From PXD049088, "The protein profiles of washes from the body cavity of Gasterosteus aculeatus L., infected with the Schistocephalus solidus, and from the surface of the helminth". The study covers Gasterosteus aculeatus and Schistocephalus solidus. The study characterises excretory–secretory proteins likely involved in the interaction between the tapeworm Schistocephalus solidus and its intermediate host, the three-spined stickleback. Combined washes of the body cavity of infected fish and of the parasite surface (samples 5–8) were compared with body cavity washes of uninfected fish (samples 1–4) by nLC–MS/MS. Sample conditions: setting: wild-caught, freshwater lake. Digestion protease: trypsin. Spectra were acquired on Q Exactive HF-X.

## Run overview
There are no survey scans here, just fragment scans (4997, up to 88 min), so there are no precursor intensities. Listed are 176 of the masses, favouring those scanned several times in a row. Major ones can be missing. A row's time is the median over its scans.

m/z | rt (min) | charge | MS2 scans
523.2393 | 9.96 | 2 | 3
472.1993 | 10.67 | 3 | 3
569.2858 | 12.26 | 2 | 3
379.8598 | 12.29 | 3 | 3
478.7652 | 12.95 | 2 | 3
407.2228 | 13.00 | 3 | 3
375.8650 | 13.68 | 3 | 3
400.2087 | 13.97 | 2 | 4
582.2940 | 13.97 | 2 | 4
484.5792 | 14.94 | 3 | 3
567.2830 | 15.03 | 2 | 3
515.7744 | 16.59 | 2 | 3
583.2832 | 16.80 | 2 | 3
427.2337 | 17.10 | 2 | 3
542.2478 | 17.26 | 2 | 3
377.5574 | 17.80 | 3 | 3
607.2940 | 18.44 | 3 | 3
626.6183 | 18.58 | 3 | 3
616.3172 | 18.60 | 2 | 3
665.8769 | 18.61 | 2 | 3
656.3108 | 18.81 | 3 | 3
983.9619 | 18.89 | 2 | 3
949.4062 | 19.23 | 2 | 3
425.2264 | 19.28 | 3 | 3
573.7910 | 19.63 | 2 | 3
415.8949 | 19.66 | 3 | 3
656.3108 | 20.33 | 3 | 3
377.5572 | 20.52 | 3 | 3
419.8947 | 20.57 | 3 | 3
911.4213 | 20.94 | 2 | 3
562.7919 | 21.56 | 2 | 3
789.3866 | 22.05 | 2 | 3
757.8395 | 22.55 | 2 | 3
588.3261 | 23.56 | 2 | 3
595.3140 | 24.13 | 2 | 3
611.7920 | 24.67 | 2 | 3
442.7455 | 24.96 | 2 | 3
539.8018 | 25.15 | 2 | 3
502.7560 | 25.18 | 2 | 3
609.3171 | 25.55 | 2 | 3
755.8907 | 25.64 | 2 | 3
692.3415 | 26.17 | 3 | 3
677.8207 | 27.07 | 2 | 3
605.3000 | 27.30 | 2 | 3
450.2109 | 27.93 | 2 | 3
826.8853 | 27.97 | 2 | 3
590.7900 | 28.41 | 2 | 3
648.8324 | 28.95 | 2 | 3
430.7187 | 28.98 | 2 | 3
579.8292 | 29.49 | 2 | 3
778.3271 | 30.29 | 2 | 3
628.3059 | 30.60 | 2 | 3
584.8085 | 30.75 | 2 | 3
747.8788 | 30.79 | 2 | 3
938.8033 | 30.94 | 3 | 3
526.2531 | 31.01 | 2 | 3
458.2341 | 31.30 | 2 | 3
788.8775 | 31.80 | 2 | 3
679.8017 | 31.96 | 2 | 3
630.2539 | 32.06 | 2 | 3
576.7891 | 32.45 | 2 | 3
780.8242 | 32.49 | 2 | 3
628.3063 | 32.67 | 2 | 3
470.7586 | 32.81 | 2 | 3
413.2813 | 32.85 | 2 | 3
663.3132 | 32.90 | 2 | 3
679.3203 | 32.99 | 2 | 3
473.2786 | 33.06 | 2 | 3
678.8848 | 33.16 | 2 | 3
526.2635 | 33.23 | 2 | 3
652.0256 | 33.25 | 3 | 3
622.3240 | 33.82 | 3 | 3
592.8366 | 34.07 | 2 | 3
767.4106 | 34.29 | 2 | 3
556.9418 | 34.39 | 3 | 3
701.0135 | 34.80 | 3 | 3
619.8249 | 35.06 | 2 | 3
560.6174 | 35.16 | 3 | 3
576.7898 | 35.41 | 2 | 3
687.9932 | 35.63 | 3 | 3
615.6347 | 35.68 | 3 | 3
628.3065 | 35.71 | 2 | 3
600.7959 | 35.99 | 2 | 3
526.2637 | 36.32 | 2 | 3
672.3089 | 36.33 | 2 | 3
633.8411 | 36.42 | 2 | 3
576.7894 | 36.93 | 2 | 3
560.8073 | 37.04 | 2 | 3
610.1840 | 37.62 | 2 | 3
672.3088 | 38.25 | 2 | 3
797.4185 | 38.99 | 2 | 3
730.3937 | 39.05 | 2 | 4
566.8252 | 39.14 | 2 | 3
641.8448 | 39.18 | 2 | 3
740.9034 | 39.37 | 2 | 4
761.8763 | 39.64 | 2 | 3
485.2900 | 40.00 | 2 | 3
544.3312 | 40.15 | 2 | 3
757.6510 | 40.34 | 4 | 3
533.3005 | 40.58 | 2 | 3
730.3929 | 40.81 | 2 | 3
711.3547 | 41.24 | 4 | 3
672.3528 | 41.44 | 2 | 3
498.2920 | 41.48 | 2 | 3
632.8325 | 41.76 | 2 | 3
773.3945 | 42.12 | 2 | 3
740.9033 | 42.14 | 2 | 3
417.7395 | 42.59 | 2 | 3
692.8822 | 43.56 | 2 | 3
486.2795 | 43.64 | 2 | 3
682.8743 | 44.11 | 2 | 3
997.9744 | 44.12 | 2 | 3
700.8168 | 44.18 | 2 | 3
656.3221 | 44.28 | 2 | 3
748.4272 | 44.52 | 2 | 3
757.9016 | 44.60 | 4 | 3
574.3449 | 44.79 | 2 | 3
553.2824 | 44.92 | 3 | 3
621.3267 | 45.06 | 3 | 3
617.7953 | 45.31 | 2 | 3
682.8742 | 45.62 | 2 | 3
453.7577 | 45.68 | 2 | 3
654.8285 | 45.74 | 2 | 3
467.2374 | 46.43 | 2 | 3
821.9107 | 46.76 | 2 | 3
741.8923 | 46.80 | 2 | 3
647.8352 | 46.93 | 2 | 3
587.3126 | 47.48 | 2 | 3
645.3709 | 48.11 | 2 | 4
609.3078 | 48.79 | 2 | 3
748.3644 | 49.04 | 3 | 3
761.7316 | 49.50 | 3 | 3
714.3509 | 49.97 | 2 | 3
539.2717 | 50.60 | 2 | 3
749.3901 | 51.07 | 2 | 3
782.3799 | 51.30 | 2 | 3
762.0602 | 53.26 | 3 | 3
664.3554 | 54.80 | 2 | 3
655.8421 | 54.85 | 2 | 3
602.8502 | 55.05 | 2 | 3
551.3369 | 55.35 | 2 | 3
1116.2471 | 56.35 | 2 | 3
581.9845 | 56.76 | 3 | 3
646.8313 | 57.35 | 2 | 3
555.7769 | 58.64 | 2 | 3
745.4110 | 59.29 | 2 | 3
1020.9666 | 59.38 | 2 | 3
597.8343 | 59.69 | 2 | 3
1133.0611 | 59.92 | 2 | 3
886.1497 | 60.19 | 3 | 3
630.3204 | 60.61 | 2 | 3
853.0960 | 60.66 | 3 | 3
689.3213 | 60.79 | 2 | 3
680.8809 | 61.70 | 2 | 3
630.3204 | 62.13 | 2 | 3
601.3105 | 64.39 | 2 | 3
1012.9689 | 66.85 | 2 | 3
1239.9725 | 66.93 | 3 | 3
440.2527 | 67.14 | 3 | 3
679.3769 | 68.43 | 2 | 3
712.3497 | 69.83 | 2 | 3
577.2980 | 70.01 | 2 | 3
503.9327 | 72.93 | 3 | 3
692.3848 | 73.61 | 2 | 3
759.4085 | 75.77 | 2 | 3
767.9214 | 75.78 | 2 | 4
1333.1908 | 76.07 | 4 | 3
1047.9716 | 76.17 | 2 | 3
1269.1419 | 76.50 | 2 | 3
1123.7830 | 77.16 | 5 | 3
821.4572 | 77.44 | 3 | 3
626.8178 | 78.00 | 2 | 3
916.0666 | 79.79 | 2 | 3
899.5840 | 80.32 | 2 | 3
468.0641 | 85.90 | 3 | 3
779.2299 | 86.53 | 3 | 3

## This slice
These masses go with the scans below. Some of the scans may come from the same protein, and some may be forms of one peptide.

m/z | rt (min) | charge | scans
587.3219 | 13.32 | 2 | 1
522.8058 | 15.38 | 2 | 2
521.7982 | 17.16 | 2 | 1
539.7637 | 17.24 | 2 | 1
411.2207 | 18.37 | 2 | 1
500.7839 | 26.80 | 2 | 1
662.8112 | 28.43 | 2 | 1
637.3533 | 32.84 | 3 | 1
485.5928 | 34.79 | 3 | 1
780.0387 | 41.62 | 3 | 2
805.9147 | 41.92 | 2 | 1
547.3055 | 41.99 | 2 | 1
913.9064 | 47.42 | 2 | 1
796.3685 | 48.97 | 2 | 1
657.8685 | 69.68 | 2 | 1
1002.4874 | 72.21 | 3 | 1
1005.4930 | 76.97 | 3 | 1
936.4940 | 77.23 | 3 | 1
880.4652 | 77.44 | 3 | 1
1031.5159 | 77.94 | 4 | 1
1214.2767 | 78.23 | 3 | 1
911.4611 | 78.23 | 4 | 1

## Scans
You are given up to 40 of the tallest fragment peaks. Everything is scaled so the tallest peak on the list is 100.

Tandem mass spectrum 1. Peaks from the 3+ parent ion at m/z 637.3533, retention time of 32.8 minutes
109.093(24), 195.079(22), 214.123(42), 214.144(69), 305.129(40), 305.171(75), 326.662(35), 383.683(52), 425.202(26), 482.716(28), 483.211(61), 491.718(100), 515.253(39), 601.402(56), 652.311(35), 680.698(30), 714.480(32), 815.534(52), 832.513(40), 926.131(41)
Possible peptides:
1) RQETHNTDITILILSR (90%)
From: a variant or close relative of Complement component c3a, duplicate 5 (A0AAQ4NZL0)
Labelled peaks: 601.402 is y_5, 714.480 is y_6, 815.534 is y_7, 515.253 is b_4, 652.311 is b_5, 326.662 is b_5^2, 383.683 is b_6^2, 491.718 is b_8^2, 425.202 is b_7-H2O^2, 482.716 is b_8-H2O^2, 483.211 is b_8-NH3^2

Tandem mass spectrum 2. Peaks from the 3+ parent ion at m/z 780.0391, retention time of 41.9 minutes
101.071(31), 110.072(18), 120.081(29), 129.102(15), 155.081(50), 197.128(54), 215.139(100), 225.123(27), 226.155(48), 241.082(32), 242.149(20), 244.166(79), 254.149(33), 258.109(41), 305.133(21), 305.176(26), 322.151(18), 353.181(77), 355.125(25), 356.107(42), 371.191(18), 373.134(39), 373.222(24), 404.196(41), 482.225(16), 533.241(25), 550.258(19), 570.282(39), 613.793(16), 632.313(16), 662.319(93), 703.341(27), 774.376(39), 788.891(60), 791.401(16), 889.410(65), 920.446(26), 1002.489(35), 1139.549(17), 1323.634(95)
Possible peptides:
1) EIQEDFPGVPSHLDAAVEC[Carbamidomethyl]PK (99%)
From: Hemopexin (A0AAQ4R1D3)
Labelled peaks: 244.166 is y_2, 404.196 is y_3, 533.241 is y_4, 632.313 is y_5, 703.341 is y_6, 774.376 is y_7, 889.410 is y_8, 1002.489 is y_9, 1139.549 is y_10, 570.282 is y_10^2, 613.793 is y_11^2, 1323.634 is y_12, 662.319 is y_12^2, 788.891 is y_15^2, 371.191 is b_3, 129.102 is y_1-H2O, 226.155 is y_2-H2O, 225.123 is b_2-H2O, 353.181 is b_3-H2O, 482.225 is b_4-H2O, 215.139 is a_2, 155.081 is int PG, 197.128 is int VP, 242.149 is int IQ, 254.149 is int PGV, 258.109 is int QE, 322.151 is int PSH, 355.125 is int QED-H2O, 373.134 is int QED, 550.258 is int PSHLD, 101.071 is imm. Q, 110.072 is imm. H, 120.081 is imm. F

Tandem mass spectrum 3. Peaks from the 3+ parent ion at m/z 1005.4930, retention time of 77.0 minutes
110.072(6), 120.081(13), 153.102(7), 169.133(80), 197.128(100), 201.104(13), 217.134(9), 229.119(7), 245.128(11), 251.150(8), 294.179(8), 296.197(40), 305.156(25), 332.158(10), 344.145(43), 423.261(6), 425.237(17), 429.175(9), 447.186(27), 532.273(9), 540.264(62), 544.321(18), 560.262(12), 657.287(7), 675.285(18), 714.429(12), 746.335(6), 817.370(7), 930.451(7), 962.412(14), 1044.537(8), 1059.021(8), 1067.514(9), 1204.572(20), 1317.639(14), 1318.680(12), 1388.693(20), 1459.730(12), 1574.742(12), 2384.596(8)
Possible peptides:
1) [Delta:H(2)C(2)]-AVVEDLPMPFSDIDAALC[Carbamidomethyl]SNEGIHLFK (90%)
From: Hemopexin (A0AAQ4R1D3)
Labelled peaks: 294.179 is y_2, 544.321 is y_4, 714.429 is y_6, 1044.537 is y_9, 1204.572 is y_10, 1317.639 is y_11, 1388.693 is y_12, 1459.730 is y_13, 1574.742 is y_14, 1067.514 is y_19^2, 197.128 is b_2, 296.197 is b_3, 425.237 is b_4, 540.264 is b_5, 169.133 is a_2, 217.134 is int PF-CO, 229.119 is int VE, 245.128 is int PF, 251.150 is int IH, 332.158 is int PFS, 344.145 is int VED, 447.186 is int PFSD, 110.072 is imm. H, 120.081 is imm. F

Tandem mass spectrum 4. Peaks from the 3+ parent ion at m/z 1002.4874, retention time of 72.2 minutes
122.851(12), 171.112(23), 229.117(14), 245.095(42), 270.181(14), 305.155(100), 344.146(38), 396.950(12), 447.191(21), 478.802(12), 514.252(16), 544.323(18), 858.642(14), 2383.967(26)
Possible peptides:
1) AVVEDLPM[Oxidation]PFSDIDAALC[Carbamidomethyl]SNEGIHLFK at M+1 (55%)
2) other (45%)
From: Hemopexin (A0AAQ4R1D3), if the peptide is right
Labelled peaks: 544.323 is y_4, 171.112 is b_2, 270.181 is b_3, 514.252 is b_5

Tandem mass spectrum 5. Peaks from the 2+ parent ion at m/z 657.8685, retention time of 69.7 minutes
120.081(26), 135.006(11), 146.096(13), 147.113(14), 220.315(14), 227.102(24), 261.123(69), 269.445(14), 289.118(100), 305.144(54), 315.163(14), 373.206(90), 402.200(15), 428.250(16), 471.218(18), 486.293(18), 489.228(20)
Possible peptides:
1) [Delta:H(2)C(2)]-FDLSVQLLPEK (85%)
2) other (15%)
From: Complement component c3a, duplicate 5 (A0AAQ4NZL0)
Labelled peaks: 147.113 is y_1, 373.206 is y_3, 486.293 is y_4, 289.118 is b_2, 402.200 is b_3, 489.228 is b_4, 471.218 is b_4-H2O, 146.096 is a_1, 261.123 is a_2, 227.102 is int PE, 315.163 is int SVQ, 428.250 is int LSVQ, 120.081 is imm. F

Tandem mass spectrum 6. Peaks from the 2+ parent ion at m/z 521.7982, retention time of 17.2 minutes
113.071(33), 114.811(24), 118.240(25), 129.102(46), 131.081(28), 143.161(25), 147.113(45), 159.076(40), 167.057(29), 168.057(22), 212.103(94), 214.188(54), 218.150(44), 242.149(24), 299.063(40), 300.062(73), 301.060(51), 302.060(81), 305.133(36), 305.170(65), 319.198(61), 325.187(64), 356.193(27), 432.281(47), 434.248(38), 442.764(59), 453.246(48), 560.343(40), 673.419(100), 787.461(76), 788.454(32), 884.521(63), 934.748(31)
Possible peptides:
1) GTPNLQITAK (99%)
From: Complement component c3a, duplicate 5 (A0AAQ4NZL0)
Labelled peaks: 147.113 is y_1, 218.150 is y_2, 319.198 is y_3, 432.281 is y_4, 560.343 is y_5, 673.419 is y_6, 787.461 is y_7, 884.521 is y_8, 442.764 is y_8^2, 159.076 is b_2, 129.102 is y_1-H2O, 434.248 is y_8-NH3^2, 131.081 is a_2, 212.103 is int PN, 242.149 is int LQ, 325.187 is int PNL, 356.193 is int NLQ, 453.246 is int PNLQ

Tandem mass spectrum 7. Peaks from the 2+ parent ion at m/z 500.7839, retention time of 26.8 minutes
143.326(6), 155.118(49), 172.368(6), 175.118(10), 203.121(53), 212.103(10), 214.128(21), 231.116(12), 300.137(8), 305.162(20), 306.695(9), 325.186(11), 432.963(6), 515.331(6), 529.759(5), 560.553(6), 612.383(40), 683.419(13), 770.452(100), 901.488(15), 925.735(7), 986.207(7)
Possible peptides:
1) VMSAPNLLR (99%)
From: Complement component c3a, duplicate 5 (A0AAQ4NZL0)
Labelled peaks: 175.118 is y_1, 515.331 is y_4, 612.383 is y_5, 306.695 is y_5^2, 683.419 is y_6, 770.452 is y_7, 901.488 is y_8, 231.116 is b_2, 300.137 is b_3-H2O, 203.121 is a_2, 212.103 is int PN, 325.186 is int PNL

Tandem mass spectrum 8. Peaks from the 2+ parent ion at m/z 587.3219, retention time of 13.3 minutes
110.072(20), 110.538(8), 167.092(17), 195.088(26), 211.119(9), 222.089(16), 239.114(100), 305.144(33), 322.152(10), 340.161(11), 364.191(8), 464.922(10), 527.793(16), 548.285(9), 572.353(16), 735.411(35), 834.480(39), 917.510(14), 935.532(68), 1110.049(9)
Possible peptides:
1) THTVYVLQGR (90%)
From: Hemopexin (A0AAQ4R1D3)
Labelled peaks: 572.353 is y_5, 735.411 is y_6, 834.480 is y_7, 935.532 is y_8, 239.114 is b_2, 340.161 is b_3, 917.510 is y_8-H2O, 527.793 is y_9-H2O^2, 322.152 is b_3-H2O, 211.119 is a_2, 110.072 is imm. H

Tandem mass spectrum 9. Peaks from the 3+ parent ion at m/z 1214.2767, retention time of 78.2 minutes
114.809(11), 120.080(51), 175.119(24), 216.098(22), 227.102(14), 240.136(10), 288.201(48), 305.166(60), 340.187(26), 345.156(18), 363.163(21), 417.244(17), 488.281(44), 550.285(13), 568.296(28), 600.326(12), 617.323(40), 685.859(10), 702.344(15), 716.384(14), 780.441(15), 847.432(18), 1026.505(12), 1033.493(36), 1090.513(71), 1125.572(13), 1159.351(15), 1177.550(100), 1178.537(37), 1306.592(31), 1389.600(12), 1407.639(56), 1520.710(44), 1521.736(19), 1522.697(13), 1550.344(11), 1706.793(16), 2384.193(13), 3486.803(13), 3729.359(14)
Possible peptides:
1) NTFPEILDLVGTSMFVAVSVLTESGGEMVEAELR (99%)
From: Complement component c3a, duplicate 5 (A0AAQ4NZL0)
Labelled peaks: 175.119 is y_1, 288.201 is y_2, 417.244 is y_3, 488.281 is y_4, 617.323 is y_5, 716.384 is y_6, 847.432 is y_7, 1033.493 is y_9, 1090.513 is y_10, 1177.550 is y_11, 1306.592 is y_12, 1407.639 is y_13, 1520.710 is y_14, 216.098 is b_2, 363.163 is b_3, 702.344 is b_6, 345.156 is b_3-H2O, 1026.505 is b_9-NH3, 1125.572 is b_10-NH3, 227.102 is int PE, 340.187 is int PEI, 568.296 is int PEILD, 120.080 is imm. F

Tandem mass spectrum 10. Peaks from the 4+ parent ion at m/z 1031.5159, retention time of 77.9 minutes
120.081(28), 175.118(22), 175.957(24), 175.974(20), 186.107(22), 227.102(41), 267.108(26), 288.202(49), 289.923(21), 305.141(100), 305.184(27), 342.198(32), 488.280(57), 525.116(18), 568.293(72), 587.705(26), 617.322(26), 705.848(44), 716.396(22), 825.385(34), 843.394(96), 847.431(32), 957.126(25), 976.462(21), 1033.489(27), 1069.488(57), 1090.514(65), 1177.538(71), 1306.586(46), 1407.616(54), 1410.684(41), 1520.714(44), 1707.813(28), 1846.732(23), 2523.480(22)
Possible peptides:
1) EHITNTFPEILDLVGTSMFVAVSVLTESGGEMVEAELR at M+2 (90%)
From: Complement component c3a, duplicate 5 (A0AAQ4NZL0)
Labelled peaks: 175.118 is y_1, 288.202 is y_2, 488.280 is y_4, 617.322 is y_5, 716.396 is y_6, 847.431 is y_7, 976.462 is y_8, 1033.489 is y_9, 1090.514 is y_10, 1177.538 is y_11, 1306.586 is y_12, 1407.616 is y_13, 1520.714 is y_14, 267.108 is b_2, 843.394 is b_7, 1069.488 is b_9, 1410.684 is b_12, 705.848 is b_12^2, 825.385 is b_7-H2O, 227.102 is int PE, 342.198 is int ILD, 568.293 is int PEILD, 120.081 is imm. F

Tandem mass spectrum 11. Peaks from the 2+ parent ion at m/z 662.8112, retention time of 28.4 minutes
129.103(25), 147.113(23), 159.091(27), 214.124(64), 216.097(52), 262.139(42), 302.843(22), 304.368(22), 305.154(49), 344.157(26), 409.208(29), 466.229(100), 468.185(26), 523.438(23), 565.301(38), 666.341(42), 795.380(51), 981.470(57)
Possible peptides:
1) TNQWETVGFDK (99%)
From: Complement component c3a, duplicate 5 (A0AAQ4NZL0)
Labelled peaks: 147.113 is y_1, 262.139 is y_2, 409.208 is y_3, 466.229 is y_4, 565.301 is y_5, 666.341 is y_6, 795.380 is y_7, 981.470 is y_8, 216.097 is b_2, 344.157 is b_3, 129.103 is y_1-H2O, 159.091 is imm. W

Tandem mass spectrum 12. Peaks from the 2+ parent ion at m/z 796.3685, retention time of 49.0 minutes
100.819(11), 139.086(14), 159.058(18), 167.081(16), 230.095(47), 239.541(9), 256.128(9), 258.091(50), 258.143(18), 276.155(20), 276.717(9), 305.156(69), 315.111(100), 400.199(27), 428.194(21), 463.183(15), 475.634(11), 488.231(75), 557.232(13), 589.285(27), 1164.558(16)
Possible peptides:
1) [Delta:H(2)C(2)]-C[Carbamidomethyl]AGIEFDAITPDEK (90%)
From: Hemopexin (A0AAQ4R1D3)
Labelled peaks: 276.155 is y_2, 488.231 is y_4, 589.285 is y_5, 1164.558 is y_10, 258.091 is b_2, 315.111 is b_3, 428.194 is b_4, 557.232 is b_5, 258.143 is y_2-H2O, 159.058 is a_1, 230.095 is a_2, 400.199 is a_4, 463.183 is int EFDA

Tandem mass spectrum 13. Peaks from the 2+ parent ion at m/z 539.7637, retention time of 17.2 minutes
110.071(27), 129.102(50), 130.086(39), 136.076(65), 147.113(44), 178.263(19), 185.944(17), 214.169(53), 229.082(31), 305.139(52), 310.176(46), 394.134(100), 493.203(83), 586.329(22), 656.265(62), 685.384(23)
Possible peptides:
1) [Delta:H(2)C(2)]-DDHVYIYK (85%)
2) other (15%)
From: Hemopexin (A0AAQ4R1D3)
Labelled peaks: 147.113 is y_1, 310.176 is y_2, 586.329 is y_4, 685.384 is y_5, 394.134 is b_3, 493.203 is b_4, 656.265 is b_5, 129.102 is y_1-H2O, 130.086 is y_1-NH3, 229.082 is a_2, 110.071 is imm. H, 136.076 is imm. Y

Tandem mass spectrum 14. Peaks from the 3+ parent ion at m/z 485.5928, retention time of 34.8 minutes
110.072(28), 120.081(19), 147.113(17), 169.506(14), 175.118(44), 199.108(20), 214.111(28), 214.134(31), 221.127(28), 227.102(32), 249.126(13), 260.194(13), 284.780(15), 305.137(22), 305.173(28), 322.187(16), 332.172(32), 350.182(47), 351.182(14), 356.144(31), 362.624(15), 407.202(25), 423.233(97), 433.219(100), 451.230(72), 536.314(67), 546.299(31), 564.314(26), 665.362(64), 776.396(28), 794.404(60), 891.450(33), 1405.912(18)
Possible peptides:
1) [Delta:H(2)C(2)]-VSHTLPEEITFR (90%)
From: Complement component c3a, duplicate 5 (A0AAQ4NZL0)
Labelled peaks: 175.118 is y_1, 322.187 is y_2, 423.233 is y_3, 536.314 is y_4, 665.362 is y_5, 794.404 is y_6, 891.450 is y_7, 350.182 is b_3, 451.230 is b_4, 564.314 is b_5, 776.396 is y_6-H2O, 332.172 is b_3-H2O, 433.219 is b_4-H2O, 546.299 is b_5-H2O, 199.108 is int PE-CO, 221.127 is int TF-CO, 227.102 is int PE, 249.126 is int TF, 356.144 is int PEE, 110.072 is imm. H, 120.081 is imm. F

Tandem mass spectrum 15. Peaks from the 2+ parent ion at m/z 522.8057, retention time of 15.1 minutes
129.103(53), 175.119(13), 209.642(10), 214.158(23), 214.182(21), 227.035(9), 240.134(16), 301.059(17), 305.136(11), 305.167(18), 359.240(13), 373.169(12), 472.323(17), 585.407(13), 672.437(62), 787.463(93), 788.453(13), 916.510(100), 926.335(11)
Possible peptides:
1) KEDSLLLAR (99%)
From: Complement component c3a, duplicate 5 (A0AAQ4NZL0)
Labelled peaks: 175.119 is y_1, 359.240 is y_3, 472.323 is y_4, 585.407 is y_5, 672.437 is y_6, 787.463 is y_7, 916.510 is y_8, 373.169 is b_3, 240.134 is b_2-H2O

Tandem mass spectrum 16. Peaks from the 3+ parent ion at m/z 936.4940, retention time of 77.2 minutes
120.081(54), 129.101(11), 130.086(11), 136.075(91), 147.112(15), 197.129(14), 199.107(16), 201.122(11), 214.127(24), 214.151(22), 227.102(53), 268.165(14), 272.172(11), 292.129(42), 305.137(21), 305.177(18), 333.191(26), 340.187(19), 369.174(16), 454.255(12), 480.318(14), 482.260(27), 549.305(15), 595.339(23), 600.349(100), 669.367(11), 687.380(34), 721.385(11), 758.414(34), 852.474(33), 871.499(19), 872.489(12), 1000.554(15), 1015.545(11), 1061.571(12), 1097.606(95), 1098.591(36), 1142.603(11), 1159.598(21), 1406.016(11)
Possible peptides: no peptide assigned

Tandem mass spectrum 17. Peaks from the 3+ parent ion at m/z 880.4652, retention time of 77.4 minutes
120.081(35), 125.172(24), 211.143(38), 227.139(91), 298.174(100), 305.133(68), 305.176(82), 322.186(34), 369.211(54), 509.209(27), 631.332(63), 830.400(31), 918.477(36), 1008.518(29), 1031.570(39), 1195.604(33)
Possible peptides:
1) GPTLPEETLQELEGILSSIGVDVNK at M+1 (60%)
2) other (40%)
From: Apolipoprotein D (A0AAQ4SAB5), if the peptide is right
Labelled peaks: 631.332 is y_6, 918.477 is y_9, 1031.570 is y_10, 369.211 is b_4, 1195.604 is b_11

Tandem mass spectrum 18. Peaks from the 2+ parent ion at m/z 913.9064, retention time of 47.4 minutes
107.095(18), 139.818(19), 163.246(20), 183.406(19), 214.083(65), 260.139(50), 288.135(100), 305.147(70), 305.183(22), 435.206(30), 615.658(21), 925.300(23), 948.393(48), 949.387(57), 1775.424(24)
Possible peptides:
1) TWIEYWPTN[Deamidated]AEC[Carbamidomethyl]QK (35%)
2) other (65%)
From: Complement component c3a, duplicate 5 (A0AAQ4NZL0), if the peptide is right
Labelled peaks: 435.206 is y_3, 948.393 is y_8, 288.135 is b_2, 260.139 is a_2

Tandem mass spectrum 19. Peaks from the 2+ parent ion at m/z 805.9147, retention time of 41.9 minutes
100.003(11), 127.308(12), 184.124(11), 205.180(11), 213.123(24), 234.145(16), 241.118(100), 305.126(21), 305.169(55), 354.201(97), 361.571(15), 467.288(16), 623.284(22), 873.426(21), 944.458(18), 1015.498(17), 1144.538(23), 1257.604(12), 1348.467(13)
Possible peptides:
1) [Delta:H(2)C(2)]-VDLIEAAHLC[Carbamidomethyl]SAASK (90%)
From: Complement component c3a, duplicate 5 (A0AAQ4NZL0)
Labelled peaks: 234.145 is y_2, 623.284 is y_6, 873.426 is y_8, 944.458 is y_9, 1015.498 is y_10, 1144.538 is y_11, 241.118 is b_2, 354.201 is b_3, 467.288 is b_4, 213.123 is a_2

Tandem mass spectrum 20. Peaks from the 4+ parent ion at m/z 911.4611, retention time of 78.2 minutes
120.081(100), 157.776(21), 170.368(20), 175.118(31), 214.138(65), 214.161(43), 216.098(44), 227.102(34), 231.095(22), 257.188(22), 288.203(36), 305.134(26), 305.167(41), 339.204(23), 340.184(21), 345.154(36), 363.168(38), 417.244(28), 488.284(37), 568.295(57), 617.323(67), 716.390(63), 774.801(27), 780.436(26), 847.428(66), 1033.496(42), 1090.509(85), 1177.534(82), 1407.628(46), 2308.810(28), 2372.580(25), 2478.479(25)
Possible peptides:
1) NTFPEILDLVGTSM[Oxidation]FVAVSVLTDSGGEMVEAELR (85%)
2) other (15%)
From: a variant or close relative of Complement component c3a, duplicate 5 (A0AAQ4NZL0)
Labelled peaks: 175.118 is y_1, 288.203 is y_2, 417.244 is y_3, 488.284 is y_4, 617.323 is y_5, 716.390 is y_6, 847.428 is y_7, 1033.496 is y_9, 1090.509 is y_10, 1177.534 is y_11, 216.098 is b_2, 363.168 is b_3, 345.154 is b_3-H2O, 227.102 is int PE, 340.184 is int PEI, 568.295 is int PEILD, 120.081 is imm. F

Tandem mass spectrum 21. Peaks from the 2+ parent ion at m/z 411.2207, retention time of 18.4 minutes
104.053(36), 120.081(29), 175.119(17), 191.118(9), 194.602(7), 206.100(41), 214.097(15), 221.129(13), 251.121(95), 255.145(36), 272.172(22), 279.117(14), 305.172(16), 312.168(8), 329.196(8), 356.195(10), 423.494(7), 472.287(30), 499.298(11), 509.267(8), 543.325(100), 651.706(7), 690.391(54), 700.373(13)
Possible peptides:
1) MFAVTPR (95%)
From: Complement component c3a, duplicate 5 (A0AAQ4NZL0)
Labelled peaks: 175.119 is y_1, 272.172 is y_2, 472.287 is y_4, 543.325 is y_5, 690.391 is y_6, 279.117 is b_2, 255.145 is y_2-NH3, 356.195 is y_3-NH3, 251.121 is a_2, 104.053 is imm. M, 120.081 is imm. F

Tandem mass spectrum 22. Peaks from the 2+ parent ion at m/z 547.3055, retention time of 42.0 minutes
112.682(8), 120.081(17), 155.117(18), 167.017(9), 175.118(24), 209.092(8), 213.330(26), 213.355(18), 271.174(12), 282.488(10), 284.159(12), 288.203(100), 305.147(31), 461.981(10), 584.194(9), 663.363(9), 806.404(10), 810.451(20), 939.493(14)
Possible peptides:
1) [Delta:H(2)C(2)]-KEFFIDLR (90%)
From: Complement component c3a, duplicate 5 (A0AAQ4NZL0)
Labelled peaks: 175.118 is y_1, 288.203 is y_2, 810.451 is y_6, 939.493 is y_7, 155.117 is b_1, 284.159 is b_2, 806.404 is b_6, 271.174 is y_2-NH3, 120.081 is imm. F

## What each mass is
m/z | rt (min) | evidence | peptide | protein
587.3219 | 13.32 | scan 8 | THTVYVLQGR | Hemopexin (A0AAQ4R1D3)
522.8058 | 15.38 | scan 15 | KEDSLLLAR | Complement component c3a, duplicate 5 (A0AAQ4NZL0)
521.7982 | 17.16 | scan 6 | GTPNLQITAK | Complement component c3a, duplicate 5 (A0AAQ4NZL0)
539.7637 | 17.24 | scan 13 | [Delta:H(2)C(2)]-DDHVYIYK | Hemopexin (A0AAQ4R1D3)
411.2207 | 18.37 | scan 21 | MFAVTPR | Complement component c3a, duplicate 5 (A0AAQ4NZL0)
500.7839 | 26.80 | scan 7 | VMSAPNLLR | Complement component c3a, duplicate 5 (A0AAQ4NZL0)
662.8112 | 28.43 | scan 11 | TNQWETVGFDK | Complement component c3a, duplicate 5 (A0AAQ4NZL0)
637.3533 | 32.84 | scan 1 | RQETHNTDITILILSR | a variant or close relative of Complement component c3a, duplicate 5 (A0AAQ4NZL0)
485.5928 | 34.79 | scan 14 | [Delta:H(2)C(2)]-VSHTLPEEITFR | Complement component c3a, duplicate 5 (A0AAQ4NZL0)
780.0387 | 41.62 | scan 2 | EIQEDFPGVPSHLDAAVEC[Carbamidomethyl]PK | Hemopexin (A0AAQ4R1D3)
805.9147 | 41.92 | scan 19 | [Delta:H(2)C(2)]-VDLIEAAHLC[Carbamidomethyl]SAASK | Complement component c3a, duplicate 5 (A0AAQ4NZL0)
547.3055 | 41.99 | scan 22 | [Delta:H(2)C(2)]-KEFFIDLR | Complement component c3a, duplicate 5 (A0AAQ4NZL0)
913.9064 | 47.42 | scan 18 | TWIEYWPTN[Deamidated]AEC[Carbamidomethyl]QK (only a guess) | Complement component c3a, duplicate 5 (A0AAQ4NZL0), if the peptide is right
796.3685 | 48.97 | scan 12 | [Delta:H(2)C(2)]-C[Carbamidomethyl]AGIEFDAITPDEK | Hemopexin (A0AAQ4R1D3)
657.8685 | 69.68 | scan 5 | [Delta:H(2)C(2)]-FDLSVQLLPEK | Complement component c3a, duplicate 5 (A0AAQ4NZL0)
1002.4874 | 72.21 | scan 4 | AVVEDLPM[Oxidation]PFSDIDAALC[Carbamidomethyl]SNEGIHLFK at M+1 (uncertain) | Hemopexin (A0AAQ4R1D3), if the peptide is right
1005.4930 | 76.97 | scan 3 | [Delta:H(2)C(2)]-AVVEDLPMPFSDIDAALC[Carbamidomethyl]SNEGIHLFK | Hemopexin (A0AAQ4R1D3)
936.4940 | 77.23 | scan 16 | unlabelled | -
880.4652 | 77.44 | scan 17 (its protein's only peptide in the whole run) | GPTLPEETLQELEGILSSIGVDVNK at M+1 (uncertain) | Apolipoprotein D (A0AAQ4SAB5), if the peptide is right (rests on one peptide)
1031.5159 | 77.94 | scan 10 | EHITNTFPEILDLVGTSMFVAVSVLTESGGEMVEAELR at M+2 | Complement component c3a, duplicate 5 (A0AAQ4NZL0)
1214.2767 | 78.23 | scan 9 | NTFPEILDLVGTSMFVAVSVLTESGGEMVEAELR | Complement component c3a, duplicate 5 (A0AAQ4NZL0)
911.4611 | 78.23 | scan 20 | NTFPEILDLVGTSM[Oxidation]FVAVSVLTDSGGEMVEAELR | a variant or close relative of Complement component c3a, duplicate 5 (A0AAQ4NZL0)

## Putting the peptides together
- Scans 1, 5, 6, 7, 9, 10, 11, 14, 15, 19, 20, 21 and 22: 13 peptides of Complement component c3a, duplicate 5 (A0AAQ4NZL0) or of its close relatives. Scan 18 may belong here too.
- Scans 2, 3, 8, 12 and 13: 5 peptides of Hemopexin (A0AAQ4R1D3). These scans cover residues 45-58, 134-154, 313-320, 354-363 and 376-402 of its 436 residues. Scan 4 may belong here too.